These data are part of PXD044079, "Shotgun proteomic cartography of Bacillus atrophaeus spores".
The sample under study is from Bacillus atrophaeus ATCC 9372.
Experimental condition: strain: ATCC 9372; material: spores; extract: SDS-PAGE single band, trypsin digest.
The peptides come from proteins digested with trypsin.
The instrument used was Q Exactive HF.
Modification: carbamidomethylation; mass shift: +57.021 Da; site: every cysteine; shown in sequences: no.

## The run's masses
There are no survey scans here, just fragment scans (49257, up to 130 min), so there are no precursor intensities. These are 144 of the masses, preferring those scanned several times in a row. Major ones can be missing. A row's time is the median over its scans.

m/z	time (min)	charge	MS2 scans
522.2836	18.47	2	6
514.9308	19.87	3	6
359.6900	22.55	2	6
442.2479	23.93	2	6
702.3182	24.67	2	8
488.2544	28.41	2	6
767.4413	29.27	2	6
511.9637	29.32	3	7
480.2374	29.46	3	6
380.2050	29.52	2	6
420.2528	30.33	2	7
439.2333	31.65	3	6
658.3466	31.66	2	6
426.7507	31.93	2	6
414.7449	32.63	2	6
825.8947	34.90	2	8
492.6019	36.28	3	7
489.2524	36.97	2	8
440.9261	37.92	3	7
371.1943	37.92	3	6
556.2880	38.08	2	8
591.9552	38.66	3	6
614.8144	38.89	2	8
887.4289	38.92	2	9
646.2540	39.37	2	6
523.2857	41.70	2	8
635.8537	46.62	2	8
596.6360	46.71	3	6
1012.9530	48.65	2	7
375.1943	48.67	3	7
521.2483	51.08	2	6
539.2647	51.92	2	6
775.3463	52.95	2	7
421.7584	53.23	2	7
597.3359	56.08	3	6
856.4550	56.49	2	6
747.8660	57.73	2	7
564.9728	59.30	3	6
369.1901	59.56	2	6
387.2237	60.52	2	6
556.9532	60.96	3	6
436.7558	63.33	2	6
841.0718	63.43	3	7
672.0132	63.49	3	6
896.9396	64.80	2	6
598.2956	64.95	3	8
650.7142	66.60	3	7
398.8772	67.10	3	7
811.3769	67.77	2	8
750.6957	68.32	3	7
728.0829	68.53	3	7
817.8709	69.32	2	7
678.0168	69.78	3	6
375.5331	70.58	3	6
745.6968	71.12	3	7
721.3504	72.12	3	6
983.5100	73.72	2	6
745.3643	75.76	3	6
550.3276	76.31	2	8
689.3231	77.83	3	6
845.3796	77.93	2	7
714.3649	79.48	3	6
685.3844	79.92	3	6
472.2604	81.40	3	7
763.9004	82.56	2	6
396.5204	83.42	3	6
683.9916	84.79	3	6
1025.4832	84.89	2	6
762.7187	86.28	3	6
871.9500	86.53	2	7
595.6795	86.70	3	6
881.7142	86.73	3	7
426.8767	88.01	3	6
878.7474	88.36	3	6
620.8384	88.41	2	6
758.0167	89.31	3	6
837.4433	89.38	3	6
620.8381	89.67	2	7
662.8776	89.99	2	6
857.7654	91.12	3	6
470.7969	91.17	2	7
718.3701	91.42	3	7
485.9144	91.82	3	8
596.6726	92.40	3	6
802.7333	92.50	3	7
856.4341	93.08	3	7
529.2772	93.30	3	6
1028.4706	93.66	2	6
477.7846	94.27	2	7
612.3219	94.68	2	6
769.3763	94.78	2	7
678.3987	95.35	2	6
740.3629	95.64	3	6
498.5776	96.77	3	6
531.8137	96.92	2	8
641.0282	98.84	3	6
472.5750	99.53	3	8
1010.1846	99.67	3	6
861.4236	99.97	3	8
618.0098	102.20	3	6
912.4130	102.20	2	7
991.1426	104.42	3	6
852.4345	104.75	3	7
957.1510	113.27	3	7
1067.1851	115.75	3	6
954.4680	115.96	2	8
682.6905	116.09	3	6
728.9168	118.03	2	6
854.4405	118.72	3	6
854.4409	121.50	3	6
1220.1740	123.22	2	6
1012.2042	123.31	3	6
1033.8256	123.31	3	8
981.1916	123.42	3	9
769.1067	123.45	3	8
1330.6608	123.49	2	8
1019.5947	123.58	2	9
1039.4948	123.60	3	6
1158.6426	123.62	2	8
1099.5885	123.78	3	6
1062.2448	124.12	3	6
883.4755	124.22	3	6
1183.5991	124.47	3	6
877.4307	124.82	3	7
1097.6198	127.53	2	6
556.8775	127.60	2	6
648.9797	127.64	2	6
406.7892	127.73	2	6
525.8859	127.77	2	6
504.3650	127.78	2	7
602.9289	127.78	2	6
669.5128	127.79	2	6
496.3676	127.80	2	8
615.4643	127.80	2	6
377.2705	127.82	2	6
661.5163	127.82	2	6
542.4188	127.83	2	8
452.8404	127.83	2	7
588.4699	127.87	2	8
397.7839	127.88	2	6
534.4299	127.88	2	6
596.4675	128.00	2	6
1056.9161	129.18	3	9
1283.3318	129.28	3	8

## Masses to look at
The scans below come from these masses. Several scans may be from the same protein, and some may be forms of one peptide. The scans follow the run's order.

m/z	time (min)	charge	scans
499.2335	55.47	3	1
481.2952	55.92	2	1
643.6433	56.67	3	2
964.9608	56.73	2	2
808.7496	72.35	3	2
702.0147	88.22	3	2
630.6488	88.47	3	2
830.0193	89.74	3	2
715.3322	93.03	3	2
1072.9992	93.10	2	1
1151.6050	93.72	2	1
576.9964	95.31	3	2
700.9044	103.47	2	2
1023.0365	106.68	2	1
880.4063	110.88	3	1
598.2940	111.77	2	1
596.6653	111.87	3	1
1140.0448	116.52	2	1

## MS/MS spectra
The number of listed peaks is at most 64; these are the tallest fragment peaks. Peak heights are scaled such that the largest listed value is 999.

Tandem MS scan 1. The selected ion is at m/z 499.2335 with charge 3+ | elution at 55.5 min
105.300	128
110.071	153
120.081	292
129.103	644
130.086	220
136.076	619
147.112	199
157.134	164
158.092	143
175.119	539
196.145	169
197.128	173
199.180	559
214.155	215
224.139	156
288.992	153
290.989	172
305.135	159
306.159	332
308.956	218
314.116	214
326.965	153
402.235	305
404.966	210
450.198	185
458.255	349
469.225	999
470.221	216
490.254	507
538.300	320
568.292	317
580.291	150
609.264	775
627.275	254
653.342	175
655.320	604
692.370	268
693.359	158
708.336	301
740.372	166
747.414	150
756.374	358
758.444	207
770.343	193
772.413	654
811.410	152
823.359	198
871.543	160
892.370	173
Best hit: EERPDVDSVYMR [secure, 99%]
From: Spermatogenesis-associated protein 20-like TRX domain-containing protein (BATR1942_18470, A0ABM5M3A2)
Peak assignments: 469.23: y3; 609.26: b5-H2O; 136.08: immonium Y; 655.32: y5; 175.12: y1; 306.16: y2; 568.29: y4; 708.34: b6-H2O; 627.28: b5; 823.36: b7-H2O; 770.34: y6; 305.14: b5-H2O^2; 158.09: y1-NH3

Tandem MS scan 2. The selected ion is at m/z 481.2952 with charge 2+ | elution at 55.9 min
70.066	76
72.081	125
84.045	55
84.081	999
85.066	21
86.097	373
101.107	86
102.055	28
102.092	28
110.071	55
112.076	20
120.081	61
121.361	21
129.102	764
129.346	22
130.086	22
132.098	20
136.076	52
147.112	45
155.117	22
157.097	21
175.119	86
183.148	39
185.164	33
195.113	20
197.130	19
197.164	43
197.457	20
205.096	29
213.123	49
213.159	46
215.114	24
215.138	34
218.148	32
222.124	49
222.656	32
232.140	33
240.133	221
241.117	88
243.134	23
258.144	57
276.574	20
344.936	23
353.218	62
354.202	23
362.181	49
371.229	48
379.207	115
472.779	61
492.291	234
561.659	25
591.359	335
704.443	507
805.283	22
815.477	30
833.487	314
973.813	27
Best hit: KEIVIFGR [secure, 99%]
From: Spermatogenesis-associated protein 20-like TRX domain-containing protein (BATR1942_18470, A0ABM5M3A2)
Peak assignments: 84.08: immonium K-NH3; 704.44: y6; 86.10: immonium L/I; 591.36: y5; 833.49: y7; 492.29: y4; 240.13: b2-H2O; 72.08: immonium V; 379.21: y3; 241.12: b2-NH3; 175.12: y1; 101.11: a1; 353.22: b3-H2O; 120.08: immonium F; 472.78: parent-NH3^2; 258.14: b2; 84.05: immonium E-H2O; 362.18: y3-NH3; 371.23: b3; 213.16: internal-IV; 215.14: internal-EI-CO; 185.16: internal-IV-CO; 232.14: y2; 815.48: y7-H2O; 205.10: internal-FG; 102.06: immonium E; 215.11: y2-NH3; 243.13: internal-EI; 354.20: b3-NH3

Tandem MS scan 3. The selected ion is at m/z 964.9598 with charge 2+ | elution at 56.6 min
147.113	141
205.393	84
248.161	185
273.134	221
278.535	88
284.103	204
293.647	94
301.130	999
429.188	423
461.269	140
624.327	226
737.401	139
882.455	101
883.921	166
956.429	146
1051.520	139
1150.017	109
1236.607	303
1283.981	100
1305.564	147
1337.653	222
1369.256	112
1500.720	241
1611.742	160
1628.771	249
Best hit: YHQYTGQENALYNVTK [secure, 99%]
From: Spermatogenesis-associated protein 20-like TRX domain-containing protein (BATR1942_18470, A0ABM5M3A2)
Peak assignments: 301.13: b2; 429.19: b3; 1236.61: y11; 1628.77: y14; 1500.72: y13; 624.33: y5; 1337.65: y12; 273.13: a2; 248.16: y2; 1611.74: y14-NH3; 1305.56: b11; 956.43: parent-NH3^2; 147.11: y1; 461.27: y4; 737.40: y6; 1051.52: y9

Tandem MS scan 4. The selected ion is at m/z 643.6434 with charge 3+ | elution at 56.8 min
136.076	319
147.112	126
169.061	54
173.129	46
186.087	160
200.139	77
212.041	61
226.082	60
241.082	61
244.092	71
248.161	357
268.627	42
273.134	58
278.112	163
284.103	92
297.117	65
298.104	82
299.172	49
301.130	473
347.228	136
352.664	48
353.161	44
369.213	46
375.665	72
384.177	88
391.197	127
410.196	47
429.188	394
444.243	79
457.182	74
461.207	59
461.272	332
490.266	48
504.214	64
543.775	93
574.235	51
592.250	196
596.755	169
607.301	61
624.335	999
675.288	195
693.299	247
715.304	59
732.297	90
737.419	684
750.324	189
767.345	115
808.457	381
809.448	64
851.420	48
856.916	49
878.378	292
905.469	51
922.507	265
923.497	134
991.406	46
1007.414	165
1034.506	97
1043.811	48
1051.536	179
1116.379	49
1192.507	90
The same neutral mass as scan 3, at another charge and at about the same time. Shared peaks include scan 3's b2, b3, y1, y2, y4, y5 and y9.
Best hit: YHQYTGQENALYNVTK [secure, 99%]
From: Spermatogenesis-associated protein 20-like TRX domain-containing protein (BATR1942_18470, A0ABM5M3A2)
Peak assignments: 624.34: y5; 737.42: y6; 301.13: b2; 429.19: b3; 808.46: y7; 248.16: y2; 461.27: y4; 136.08: immonium Y; 878.38: b7; 922.51: y8; 693.30: b5; 592.25: b4; 675.29: b5-H2O; 750.32: b6; 1051.54: y9; 596.76: b10^2; 1007.41: b8; 278.11: internal-YN; 186.09: internal-GQ; 347.23: y3; 391.20: internal-LYN; 147.11: y1; 1034.51: y9-NH3; 1192.51: b10; 444.24: y4-NH3; 375.67: b6^2; 244.09: internal-EN; 504.21: b8^2; 226.08: internal-EN-H2O; 273.13: a2; 905.47: y8-NH3; 574.24: b4-H2O; 299.17: internal-NAL; 490.27: internal-LYNV; 369.21: y6^2

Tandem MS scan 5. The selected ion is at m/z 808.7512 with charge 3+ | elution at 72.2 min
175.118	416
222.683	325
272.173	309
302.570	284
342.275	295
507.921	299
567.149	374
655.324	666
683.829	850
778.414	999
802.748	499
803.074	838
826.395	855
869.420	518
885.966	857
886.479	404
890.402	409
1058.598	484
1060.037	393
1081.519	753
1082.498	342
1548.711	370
Best hit: FVAIKVDREERPDVDSVYMR [probable, 90%]
From: Spermatogenesis-associated protein 20-like TRX domain-containing protein (BATR1942_18470, A0ABM5M3A2)
Peak assignments: 778.41: b13^2; 826.40: y13^2; 683.83: y11^2; 803.07: parent-NH3^3; 655.32: y5; 869.42: y7; 802.75: parent-H2O^3; 1058.60: b9; 175.12: y1; 1060.04: b18^2

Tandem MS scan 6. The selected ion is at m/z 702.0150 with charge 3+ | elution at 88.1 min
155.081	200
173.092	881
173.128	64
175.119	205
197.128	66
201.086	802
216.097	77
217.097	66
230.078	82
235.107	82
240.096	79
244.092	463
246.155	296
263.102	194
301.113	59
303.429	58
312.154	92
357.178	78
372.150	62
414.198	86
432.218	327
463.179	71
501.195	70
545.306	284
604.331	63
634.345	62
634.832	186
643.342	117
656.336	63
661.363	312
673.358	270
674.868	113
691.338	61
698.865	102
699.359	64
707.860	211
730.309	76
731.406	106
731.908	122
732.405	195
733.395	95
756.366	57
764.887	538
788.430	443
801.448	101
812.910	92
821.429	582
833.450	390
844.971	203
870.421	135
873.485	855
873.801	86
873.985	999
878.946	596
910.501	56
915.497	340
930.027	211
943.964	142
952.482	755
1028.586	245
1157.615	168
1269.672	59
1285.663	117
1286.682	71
Best hit: AEFDLNEQEINKQLGEAR [secure, 99%]
From: Spermatogenesis-associated protein 20-like TRX domain-containing protein (BATR1942_18470, A0ABM5M3A2)
Peak assignments: 173.09: a2; 201.09: b2; 952.48: y16^2; 878.95: y15^2; 821.43: y14^2; 764.89: y13^2; 915.50: y8; 432.22: y4; 246.16: y2; 545.31: y5; 673.36: y6; 1028.59: y9; 707.86: y12^2; 175.12: y1; 263.10: internal-FD; 634.83: y11-NH3^2; 1157.62: y10; 943.96: y16-NH3^2; 870.42: y15-NH3^2; 643.34: y11^2; 1285.66: y11; 698.87: y12-H2O^2; 801.45: y7; 812.91: y14-NH3^2; 235.11: internal-FD-CO; 463.18: b4; 501.20: internal-NEQE; 699.36: y12-NH3^2; 656.34: y6-NH3; 634.35: y11-H2O^2; 372.15: internal-NEQ; 756.37: y13-NH3^2
Probable co-eluting peptide: GGELGINIRYPVTAGSQTIR (3+), giving 244.09: b3; 357.18: b4; 414.20: b5; 661.36: y6; 833.45: y8

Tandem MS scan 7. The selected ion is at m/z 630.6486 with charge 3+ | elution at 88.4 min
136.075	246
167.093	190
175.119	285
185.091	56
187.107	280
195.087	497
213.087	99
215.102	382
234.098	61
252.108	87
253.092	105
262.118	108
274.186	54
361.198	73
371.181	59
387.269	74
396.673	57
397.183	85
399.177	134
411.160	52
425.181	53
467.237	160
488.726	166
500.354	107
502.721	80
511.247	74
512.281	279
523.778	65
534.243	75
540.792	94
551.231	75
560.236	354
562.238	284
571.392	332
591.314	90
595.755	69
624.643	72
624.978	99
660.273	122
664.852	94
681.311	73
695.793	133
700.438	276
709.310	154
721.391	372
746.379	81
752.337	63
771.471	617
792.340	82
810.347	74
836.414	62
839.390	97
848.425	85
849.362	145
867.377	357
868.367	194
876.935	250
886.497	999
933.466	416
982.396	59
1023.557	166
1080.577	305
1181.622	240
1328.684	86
Best hit: HGGFYFTGHDAEALLVR [secure, 99%]
From: Spermatogenesis-associated protein 20-like TRX domain-containing protein (BATR1942_18470, A0ABM5M3A2)
Peak assignments: 886.50: y8; 771.47: y7; 195.09: b2; 867.38: b8; 560.24: b10^2; 571.39: y5; 1080.58: y10; 175.12: y1; 562.24: b5; 512.28: y9^2; 700.44: y6; 876.94: y16^2; 136.08: immonium Y; 1181.62: y11; 167.09: a2; 1023.56: y9; 709.31: b6; 849.36: b8-H2O; 399.18: b4; 695.79: b13^2; 660.27: b12^2; 262.12: internal-GGF; 500.35: y4; 253.09: internal-HD; 624.98: parent-NH3^3; 664.85: y12^2; 540.79: y10^2; 591.31: y11^2; 252.11: b3; 1328.68: y12; 848.43: y15^2; 792.34: b7-H2O; 746.38: y13^2; 502.72: b9^2; 551.23: b10-H2O^2; 534.24: a5; 387.27: y3; 810.35: b7; 681.31: a6; 624.64: parent-H2O^3; 595.76: b11^2; 752.34: b14^2; 234.10: b3-H2O; 371.18: a4; 396.67: b7-H2O^2; 274.19: y2; 425.18: b8-H2O^2; 411.16: internal-TGHD
Probable co-eluting peptide: DVLPDPIYNSK (2+), giving 215.10: b2; 511.25: y4; 721.39: y6; 836.41: y7; 933.47: y8

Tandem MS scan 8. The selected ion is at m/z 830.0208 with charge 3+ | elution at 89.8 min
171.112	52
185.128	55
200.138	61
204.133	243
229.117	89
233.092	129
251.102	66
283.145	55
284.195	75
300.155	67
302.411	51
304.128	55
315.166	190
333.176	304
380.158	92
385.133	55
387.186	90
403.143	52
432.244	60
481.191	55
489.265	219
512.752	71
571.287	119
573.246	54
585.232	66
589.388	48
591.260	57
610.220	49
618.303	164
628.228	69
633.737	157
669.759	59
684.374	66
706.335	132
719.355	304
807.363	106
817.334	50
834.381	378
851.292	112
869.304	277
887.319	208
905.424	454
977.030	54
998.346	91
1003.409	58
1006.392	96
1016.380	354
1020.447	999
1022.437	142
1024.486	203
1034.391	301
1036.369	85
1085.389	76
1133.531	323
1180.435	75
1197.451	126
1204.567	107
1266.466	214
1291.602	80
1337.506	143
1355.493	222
Best hit: EMTHEDGSFYSALDADTEGVEGK [secure, 99%]
From: Spermatogenesis-associated protein 20-like TRX domain-containing protein (BATR1942_18470, A0ABM5M3A2)
Peak assignments: 1020.45: y10; 905.42: y9; 834.38: y8; 1016.38: b9-H2O; 1133.53: y11; 719.36: y7; 333.18: y3; 1034.39: b9; 869.30: b8-H2O; 204.13: y2; 489.27: y5; 1266.47: b11-H2O; 887.32: b8; 315.17: y3-H2O; 618.30: y6; 633.74: b11-H2O^2; 1337.51: b12-H2O; 233.09: a2; 1197.45: b10; 1204.57: y12; 1006.39: a9; 387.19: internal-SALD; 229.12: internal-LD; 1291.60: y13; 300.16: internal-ALD; 251.10: internal-YS; 432.24: y4; 1003.41: y10-NH3; 481.19: b4-H2O; 185.13: internal-AL; 403.14: internal-DADT; 610.22: b5-H2O

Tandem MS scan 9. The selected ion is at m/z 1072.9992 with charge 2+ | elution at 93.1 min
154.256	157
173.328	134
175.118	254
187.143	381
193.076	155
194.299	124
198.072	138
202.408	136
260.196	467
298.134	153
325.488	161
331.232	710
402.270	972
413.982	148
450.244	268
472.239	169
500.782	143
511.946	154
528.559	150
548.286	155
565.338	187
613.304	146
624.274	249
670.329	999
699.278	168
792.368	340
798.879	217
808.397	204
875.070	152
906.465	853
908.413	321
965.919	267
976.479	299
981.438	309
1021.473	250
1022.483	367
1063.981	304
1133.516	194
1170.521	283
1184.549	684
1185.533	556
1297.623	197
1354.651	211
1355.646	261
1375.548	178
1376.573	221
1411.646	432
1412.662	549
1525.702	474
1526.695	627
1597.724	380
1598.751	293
Best hit: TLDSMAN(deam)GGIYDHVGYGFAR [favoured, 80%]; else TLDSMANGGIYDHVGYGFAR selected as M+1 [outside chance, 10%]
The 1 Da shift has two readings: isotope or deamidation.
From: Spermatogenesis-associated protein 20-like TRX domain-containing protein (BATR1942_18470, A0ABM5M3A2)
Peak assignments for the first candidate: 670.33: y6; 906.47: y8; 1184.55: y10; 1526.70: y14; 187.14: a2; 1597.72: y15; 908.41: y17^2; 1063.98: parent-H2O^2; 450.24: y4; 965.92: y18^2; 1355.65: y12+i; 175.12: y1; 1021.47: y9; 1376.57: b13; 1354.65: y12; 1297.62: y11; 613.30: y5

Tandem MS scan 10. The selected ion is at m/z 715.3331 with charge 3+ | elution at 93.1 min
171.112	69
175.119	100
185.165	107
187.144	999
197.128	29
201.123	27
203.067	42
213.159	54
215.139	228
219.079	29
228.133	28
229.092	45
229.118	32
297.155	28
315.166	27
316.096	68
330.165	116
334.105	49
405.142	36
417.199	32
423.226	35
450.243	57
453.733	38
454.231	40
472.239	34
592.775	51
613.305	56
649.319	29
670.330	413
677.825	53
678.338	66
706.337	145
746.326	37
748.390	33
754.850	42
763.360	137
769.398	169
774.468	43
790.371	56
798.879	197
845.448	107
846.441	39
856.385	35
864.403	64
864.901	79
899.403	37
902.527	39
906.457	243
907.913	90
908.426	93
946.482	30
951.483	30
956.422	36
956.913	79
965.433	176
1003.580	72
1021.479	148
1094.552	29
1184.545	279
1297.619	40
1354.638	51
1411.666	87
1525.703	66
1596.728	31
Best hit: TLDSMANGGIYDHVGYGFAR [secure, 99%]
From: Spermatogenesis-associated protein 20-like TRX domain-containing protein (BATR1942_18470, A0ABM5M3A2)
Peak assignments: 187.14: a2; 670.33: y6; 1184.55: y10; 906.46: y8; 215.14: b2; 798.88: y15^2; 965.43: y18^2; 769.40: y7; 1021.48: y9; 706.34: y13^2; 763.36: y14^2; 330.17: b3; 175.12: y1; 907.91: y17^2; 1411.67: y13; 956.91: y18-NH3^2; 864.90: y16^2+i; 171.11: internal-GI; 316.10: internal-DSM-H2O; 1525.70: y14; 864.40: y16^2; 450.24: y4; 790.37: y15-NH3^2; 613.31: y5; 677.83: y12^2; 1354.64: y12; 592.78: y10^2; 334.11: internal-DSM; 229.09: internal-NGG; 203.07: internal-DS; 754.85: y14-NH3^2; 454.23: y8^2+i; 1297.62: y11; 453.73: y8^2; 899.40: y17-NH3^2; 956.42: y18-H2O^2; 405.14: internal-DSMA; 229.12: internal-LD; 417.20: b4; 1596.73: y15; 649.32: y11^2; 197.13: b2-H2O; 219.08: internal-SM; 228.13: internal-GGI; 201.12: internal-LD-CO

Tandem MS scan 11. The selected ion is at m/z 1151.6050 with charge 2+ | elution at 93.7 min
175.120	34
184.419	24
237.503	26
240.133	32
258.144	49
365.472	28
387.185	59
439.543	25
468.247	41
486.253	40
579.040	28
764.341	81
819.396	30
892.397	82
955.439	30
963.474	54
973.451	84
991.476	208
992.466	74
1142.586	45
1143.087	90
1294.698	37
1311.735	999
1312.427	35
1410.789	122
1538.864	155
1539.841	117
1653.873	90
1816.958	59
Best hit: EKEVYDGAVPSGNSVAAVQLLR [probable, 90%]
From: Spermatogenesis-associated protein 20-like TRX domain-containing protein (BATR1942_18470, A0ABM5M3A2)
Peak assignments: 1311.74: y13; 991.48: b9; 1538.86: y16; 1410.79: y14; 1143.09: parent-NH3^2; 1653.87: y17; 973.45: b9-H2O; 892.40: b8; 764.34: b6; 387.19: b3; 1816.96: y18; 963.47: a9; 258.14: b2; 1142.59: parent-H2O^2; 468.25: b4-H2O; 486.25: b4; 1294.70: y13-NH3; 175.12: y1; 240.13: b2-H2O

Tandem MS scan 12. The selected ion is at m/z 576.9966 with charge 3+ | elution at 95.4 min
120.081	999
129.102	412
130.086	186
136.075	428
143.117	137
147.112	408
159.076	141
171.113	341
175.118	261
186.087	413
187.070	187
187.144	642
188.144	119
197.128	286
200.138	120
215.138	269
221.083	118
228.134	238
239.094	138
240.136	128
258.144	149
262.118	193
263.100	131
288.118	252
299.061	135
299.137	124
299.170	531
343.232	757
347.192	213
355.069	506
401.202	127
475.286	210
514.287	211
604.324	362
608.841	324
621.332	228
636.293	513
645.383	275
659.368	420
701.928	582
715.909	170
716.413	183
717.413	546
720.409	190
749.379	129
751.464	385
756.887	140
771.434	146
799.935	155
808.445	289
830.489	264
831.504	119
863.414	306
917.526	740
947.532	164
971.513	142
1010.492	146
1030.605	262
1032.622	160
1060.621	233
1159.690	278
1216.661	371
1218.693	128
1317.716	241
Best hit: LGQLTGELSLIEKAEK [secure, 99%]
From: Spermatogenesis-associated protein 20-like TRX domain-containing protein (BATR1942_18470, A0ABM5M3A2)
Peak assignments: 917.53: y8; 717.41: y6; 299.17: b3; 659.37: y12^2; 129.10: y1-H2O; 147.11: y1; 1216.66: y11; 604.32: y5; 171.11: b2; 608.84: y11^2; 808.45: y15^2; 830.49: y7; 1030.61: y9; 288.12: internal-TGE; 1317.72: y12; 347.19: y3; 475.29: y4; 130.09: y1-NH3; 716.41: y13^2+i; 715.91: y13^2; 799.94: y15-NH3^2; 258.14: y2-H2O; 771.43: y14-NH3^2; 143.12: a2; 401.20: internal-LTGE
Probable co-eluting peptide: AAFNIGCMIR (2+), giving 175.12: y1; 636.29: y5; 749.38: y6; 863.41: y7; 1010.49: y8

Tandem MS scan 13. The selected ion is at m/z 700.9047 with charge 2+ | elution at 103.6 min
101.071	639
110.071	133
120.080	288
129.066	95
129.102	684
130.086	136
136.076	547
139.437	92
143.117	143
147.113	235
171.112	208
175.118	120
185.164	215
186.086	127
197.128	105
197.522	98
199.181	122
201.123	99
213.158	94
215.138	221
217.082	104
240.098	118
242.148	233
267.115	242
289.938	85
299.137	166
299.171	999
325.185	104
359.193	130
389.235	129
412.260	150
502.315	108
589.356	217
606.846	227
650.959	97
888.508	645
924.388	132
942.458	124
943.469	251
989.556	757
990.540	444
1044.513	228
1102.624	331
Relative to scan 12, the neutral mass is about 328.17 Da lighter. The peaks in common include scan 12's b2, b3 and y1. Shifted by that mass: scan 12's y6 to 389.24 (y3 here), y7 to 502.32 (y4 here), y8 to 589.36 (y5 here), y11 to 888.51 (y8 here), y12 to 989.56 (y9 here).
Best hit: LGQLTGELSLIEK [secure, 99%]
From: Spermatogenesis-associated protein 20-like TRX domain-containing protein (BATR1942_18470, A0ABM5M3A2)
Peak assignments: 299.17: b3; 989.56: y9; 129.10: y1-H2O; 888.51: y8; 101.07: immonium Q; 1102.62: y10; 147.11: y1; 242.15: internal-QL; 606.85: y11-H2O^2; 215.14: internal-LT; 589.36: y5; 171.11: b2; 412.26: b4; 143.12: a2; 130.09: y1-NH3; 389.24: y3; 186.09: internal-GQ; 502.32: y4; 197.13: internal-LT-H2O; 201.12: internal-LS

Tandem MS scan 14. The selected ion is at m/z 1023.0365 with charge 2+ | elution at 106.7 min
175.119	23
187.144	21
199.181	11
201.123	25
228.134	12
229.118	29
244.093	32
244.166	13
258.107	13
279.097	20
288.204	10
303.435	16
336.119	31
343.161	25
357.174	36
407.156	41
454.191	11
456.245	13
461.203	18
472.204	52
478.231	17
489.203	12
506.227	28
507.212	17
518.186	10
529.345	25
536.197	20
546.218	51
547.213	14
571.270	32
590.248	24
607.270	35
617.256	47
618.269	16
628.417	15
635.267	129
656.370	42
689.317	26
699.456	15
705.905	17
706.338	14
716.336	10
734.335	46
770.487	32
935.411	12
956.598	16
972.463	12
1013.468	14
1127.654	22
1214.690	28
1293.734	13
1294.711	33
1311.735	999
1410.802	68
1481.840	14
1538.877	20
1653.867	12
Against scan 11, this peptide measures about 257.14 Da lighter. Shared peaks include that scan's y1, y13, y14 and y16. Moved by the same mass: that scan's b4 to 229.12 (b2 here), b6 to 507.21 (b4 here), b8 to 635.27 (b6 here), b9 to 734.34 (b7 here).
Best hit: EVYDGAVPSGNSVAAVQLLR [secure, 99%]
From: Spermatogenesis-associated protein 20-like TRX domain-containing protein (BATR1942_18470, A0ABM5M3A2)
Peak assignments: 1311.74: y13; 635.27: b6; 1410.80: y14; 546.22: b5-H2O; 617.26: b6-H2O; 734.34: b7; 656.37: y13^2; 407.16: internal-YDGA; 607.27: a6; 1294.71: y13-NH3; 770.49: y7; 244.09: internal-DGA; 336.12: internal-YDG; 229.12: b2; 1214.69: y12; 529.35: y4; 343.16: internal-DGAV; 201.12: a2; 175.12: y1; 1127.65: y11; 279.10: internal-YD; 1538.88: y16; 507.21: b4; 705.91: y14^2; 956.60: y9; 628.42: y5; 699.46: y6; 706.34: a7; 1481.84: y15; 1293.73: y13-H2O; 489.20: b4-H2O; 228.13: internal-VQ; 288.20: y2

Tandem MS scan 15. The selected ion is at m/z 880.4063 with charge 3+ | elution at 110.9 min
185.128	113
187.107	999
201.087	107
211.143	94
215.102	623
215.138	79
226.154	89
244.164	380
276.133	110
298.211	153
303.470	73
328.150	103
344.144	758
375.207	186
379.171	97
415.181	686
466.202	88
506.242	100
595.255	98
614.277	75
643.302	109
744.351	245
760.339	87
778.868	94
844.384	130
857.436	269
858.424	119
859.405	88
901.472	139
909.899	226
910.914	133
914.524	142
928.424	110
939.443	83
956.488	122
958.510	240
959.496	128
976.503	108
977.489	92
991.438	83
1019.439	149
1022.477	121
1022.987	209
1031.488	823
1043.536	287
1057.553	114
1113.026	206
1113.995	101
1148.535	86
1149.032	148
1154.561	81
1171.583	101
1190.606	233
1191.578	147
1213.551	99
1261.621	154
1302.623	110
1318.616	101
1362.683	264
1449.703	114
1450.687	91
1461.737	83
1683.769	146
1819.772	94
Best hit: DVEAYPSGHSFFMQSVLTHMMPK [secure, 99%]
From: Spermatogenesis-associated protein 20-like TRX domain-containing protein (BATR1942_18470, A0ABM5M3A2)
Peak assignments: 187.11: a2; 1031.49: y18^2; 344.14: b3; 415.18: b4; 215.10: b2; 244.16: y2; 1043.54: y9; 857.44: y7; 744.35: y6; 1022.99: y18-H2O^2+i; 1113.03: y19^2; 375.21: y3; 1149.03: y20^2+i; 1022.48: y18-H2O^2; 1449.70: y12; 1302.62: y11; 643.30: y5; 201.09: internal-EA; 1171.58: y10; 506.24: y4; 379.17: internal-PSGH; 226.15: y2-H2O; 466.20: internal-PSGHS; 1148.54: y20^2; 939.44: y16^2; 1154.56: y10-NH3; 215.14: internal-LT

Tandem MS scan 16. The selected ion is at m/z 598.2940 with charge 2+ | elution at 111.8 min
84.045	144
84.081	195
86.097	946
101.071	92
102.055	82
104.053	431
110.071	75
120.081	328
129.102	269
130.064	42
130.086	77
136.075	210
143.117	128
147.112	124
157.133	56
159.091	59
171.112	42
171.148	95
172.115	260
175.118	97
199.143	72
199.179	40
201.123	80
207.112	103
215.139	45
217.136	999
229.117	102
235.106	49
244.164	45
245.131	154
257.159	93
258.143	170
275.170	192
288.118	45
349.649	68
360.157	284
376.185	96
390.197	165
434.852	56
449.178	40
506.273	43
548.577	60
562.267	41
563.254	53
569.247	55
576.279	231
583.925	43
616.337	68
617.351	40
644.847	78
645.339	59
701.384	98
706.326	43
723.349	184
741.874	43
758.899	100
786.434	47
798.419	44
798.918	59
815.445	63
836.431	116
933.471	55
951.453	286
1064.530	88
Best hit: MLDLFWDQK [secure, 99%]
From: Spermatogenesis-associated protein 20-like TRX domain-containing protein (BATR1942_18470, A0ABM5M3A2)
Peak assignments: 217.14: a2; 86.10: immonium L/I; 104.05: immonium M; 120.08: immonium F; 951.45: y7; 360.16: b3; 129.10: y1-H2O; 576.28: y4; 84.08: immonium K-NH3; 275.17: y2; 723.35: y5; 258.14: y2-NH3; 390.20: y3; 245.13: b2; 84.05: immonium Q-NH3; 147.11: y1; 836.43: y6; 229.12: internal-LD; 376.19: internal-DLF; 257.16: y2-H2O; 101.07: immonium Q; 1064.53: y8; 201.12: internal-LD-CO; 130.09: y1-NH3; 159.09: immonium W; 562.27: internal-DLFW; 449.18: internal-FWD

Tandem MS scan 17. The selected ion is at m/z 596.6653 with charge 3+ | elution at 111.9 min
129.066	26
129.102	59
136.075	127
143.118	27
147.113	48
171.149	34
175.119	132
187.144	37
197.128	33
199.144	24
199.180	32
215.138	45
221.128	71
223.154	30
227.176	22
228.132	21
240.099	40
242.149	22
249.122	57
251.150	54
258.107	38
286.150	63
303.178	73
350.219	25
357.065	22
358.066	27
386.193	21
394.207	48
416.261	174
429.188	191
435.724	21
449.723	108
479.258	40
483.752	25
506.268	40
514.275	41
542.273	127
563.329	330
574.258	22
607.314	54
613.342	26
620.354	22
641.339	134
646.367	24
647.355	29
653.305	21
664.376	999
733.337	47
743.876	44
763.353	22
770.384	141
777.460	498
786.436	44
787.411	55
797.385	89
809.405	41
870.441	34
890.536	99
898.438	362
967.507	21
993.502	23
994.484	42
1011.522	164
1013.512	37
Best hit: YQHIVEQIITFIQR [secure, 99%]
From: Spermatogenesis-associated protein 20-like TRX domain-containing protein (BATR1942_18470, A0ABM5M3A2)
Peak assignments: 664.38: y5; 777.46: y6; 898.44: b7; 563.33: y4; 429.19: b3; 416.26: y3; 1011.52: b8; 770.38: b6; 641.34: b5; 175.12: y1; 136.08: immonium Y; 542.27: b4; 449.72: b7^2; 890.54: y7; 303.18: y2; 221.13: internal-TF-CO; 286.15: y2-NH3; 249.12: internal-TF; 251.15: internal-HI; 215.14: internal-IT; 994.48: b8-NH3; 514.28: a4; 479.26: internal-HIVE; 506.27: b8^2; 240.10: internal-EQ-H2O; 258.11: internal-EQ; 187.14: internal-IT-CO; 870.44: a7; 197.13: internal-IT-H2O; 199.18: internal-II-CO; 223.15: internal-HI-CO; 647.36: y5-NH3; 613.34: a5; 350.22: internal-HIV; 646.37: y5-H2O; 993.50: b8-H2O; 227.18: internal-II; 242.15: internal-QI

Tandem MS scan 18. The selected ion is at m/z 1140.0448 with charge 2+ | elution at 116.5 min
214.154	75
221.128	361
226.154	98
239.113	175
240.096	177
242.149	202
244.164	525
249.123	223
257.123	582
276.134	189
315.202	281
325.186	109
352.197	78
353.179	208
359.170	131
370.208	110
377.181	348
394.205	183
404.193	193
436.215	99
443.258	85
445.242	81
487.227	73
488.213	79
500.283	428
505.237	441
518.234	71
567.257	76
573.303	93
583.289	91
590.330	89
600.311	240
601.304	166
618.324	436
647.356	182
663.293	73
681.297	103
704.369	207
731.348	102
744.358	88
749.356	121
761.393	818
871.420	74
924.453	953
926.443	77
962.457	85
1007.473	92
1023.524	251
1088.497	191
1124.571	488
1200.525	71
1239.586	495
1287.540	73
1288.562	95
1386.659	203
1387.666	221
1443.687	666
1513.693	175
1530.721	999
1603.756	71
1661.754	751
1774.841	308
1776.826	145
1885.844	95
Best hit: TFQQLMSGFDTVYGGFGQAPK [secure, 99%]
From: Spermatogenesis-associated protein 20-like TRX domain-containing protein (BATR1942_18470, A0ABM5M3A2)
Peak assignments: 1530.72: y15; 924.45: y9; 761.39: y8; 1661.75: y16; 1443.69: y14; 257.12: internal-QQ; 244.16: y2; 1239.59: y12; 1124.57: y11; 505.24: b4; 618.32: b5; 500.28: y5; 221.13: a2; 377.18: b3; 1774.84: y17; 315.20: y3; 1023.52: y10; 600.31: b5-H2O; 249.12: b2; 1387.67: y13+i; 704.37: y7; 1386.66: y13; 242.15: internal-QL; 404.19: internal-FQQ; 276.13: internal-FQ; 647.36: y6; 1513.69: y15-NH3; 601.30: b5-NH3; 359.17: b3-H2O; 749.36: b6; 370.21: internal-QQL; 731.35: b6-H2O; 226.15: y2-H2O; 1007.47: y19-NH3^2; 590.33: a5; 744.36: y8-NH3; 443.26: y4; 488.21: b4-NH3; 214.15: internal-QL-CO; 487.23: b4-H2O

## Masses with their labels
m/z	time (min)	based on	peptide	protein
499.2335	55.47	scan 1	EERPDVDSVYMR	Spermatogenesis-associated protein 20-like TRX domain-containing protein (A0ABM5M3A2)
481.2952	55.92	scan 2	KEIVIFGR	Spermatogenesis-associated protein 20-like TRX domain-containing protein (A0ABM5M3A2)
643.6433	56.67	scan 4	YHQYTGQENALYNVTK	Spermatogenesis-associated protein 20-like TRX domain-containing protein (A0ABM5M3A2)
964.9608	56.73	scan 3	YHQYTGQENALYNVTK	Spermatogenesis-associated protein 20-like TRX domain-containing protein (A0ABM5M3A2)
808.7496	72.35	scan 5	FVAIKVDREERPDVDSVYMR	Spermatogenesis-associated protein 20-like TRX domain-containing protein (A0ABM5M3A2)
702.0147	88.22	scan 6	AEFDLNEQEINKQLGEAR	Spermatogenesis-associated protein 20-like TRX domain-containing protein (A0ABM5M3A2)
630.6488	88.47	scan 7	HGGFYFTGHDAEALLVR	Spermatogenesis-associated protein 20-like TRX domain-containing protein (A0ABM5M3A2)
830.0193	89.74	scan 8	EMTHEDGSFYSALDADTEGVEGK	Spermatogenesis-associated protein 20-like TRX domain-containing protein (A0ABM5M3A2)
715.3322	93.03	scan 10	TLDSMANGGIYDHVGYGFAR	Spermatogenesis-associated protein 20-like TRX domain-containing protein (A0ABM5M3A2)
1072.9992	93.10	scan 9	TLDSMAN(deam)GGIYDHVGYGFAR (uncertain)	Spermatogenesis-associated protein 20-like TRX domain-containing protein (A0ABM5M3A2)
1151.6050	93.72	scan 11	EKEVYDGAVPSGNSVAAVQLLR	Spermatogenesis-associated protein 20-like TRX domain-containing protein (A0ABM5M3A2)
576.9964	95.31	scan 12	LGQLTGELSLIEKAEK	Spermatogenesis-associated protein 20-like TRX domain-containing protein (A0ABM5M3A2)
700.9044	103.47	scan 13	LGQLTGELSLIEK	Spermatogenesis-associated protein 20-like TRX domain-containing protein (A0ABM5M3A2)
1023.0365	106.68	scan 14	EVYDGAVPSGNSVAAVQLLR	Spermatogenesis-associated protein 20-like TRX domain-containing protein (A0ABM5M3A2)
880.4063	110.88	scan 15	DVEAYPSGHSFFMQSVLTHMMPK	Spermatogenesis-associated protein 20-like TRX domain-containing protein (A0ABM5M3A2)
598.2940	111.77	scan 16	MLDLFWDQK	Spermatogenesis-associated protein 20-like TRX domain-containing protein (A0ABM5M3A2)
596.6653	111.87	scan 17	YQHIVEQIITFIQR	Spermatogenesis-associated protein 20-like TRX domain-containing protein (A0ABM5M3A2)
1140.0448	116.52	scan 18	TFQQLMSGFDTVYGGFGQAPK	Spermatogenesis-associated protein 20-like TRX domain-containing protein (A0ABM5M3A2)

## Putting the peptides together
- Scans 1, 2, 3, 4, 5, 6, 7, 8, 9, 10, 11, 12, 13, 14, 15, 16, 17 and 18: 16 peptides of Spermatogenesis-associated protein 20-like TRX domain-containing protein (BATR1942_18470, A0ABM5M3A2). These scans cover residues 79-98, 187-207, 220-255, 293-329, 380-397, 509-572 and 580-610 of its 687 residues.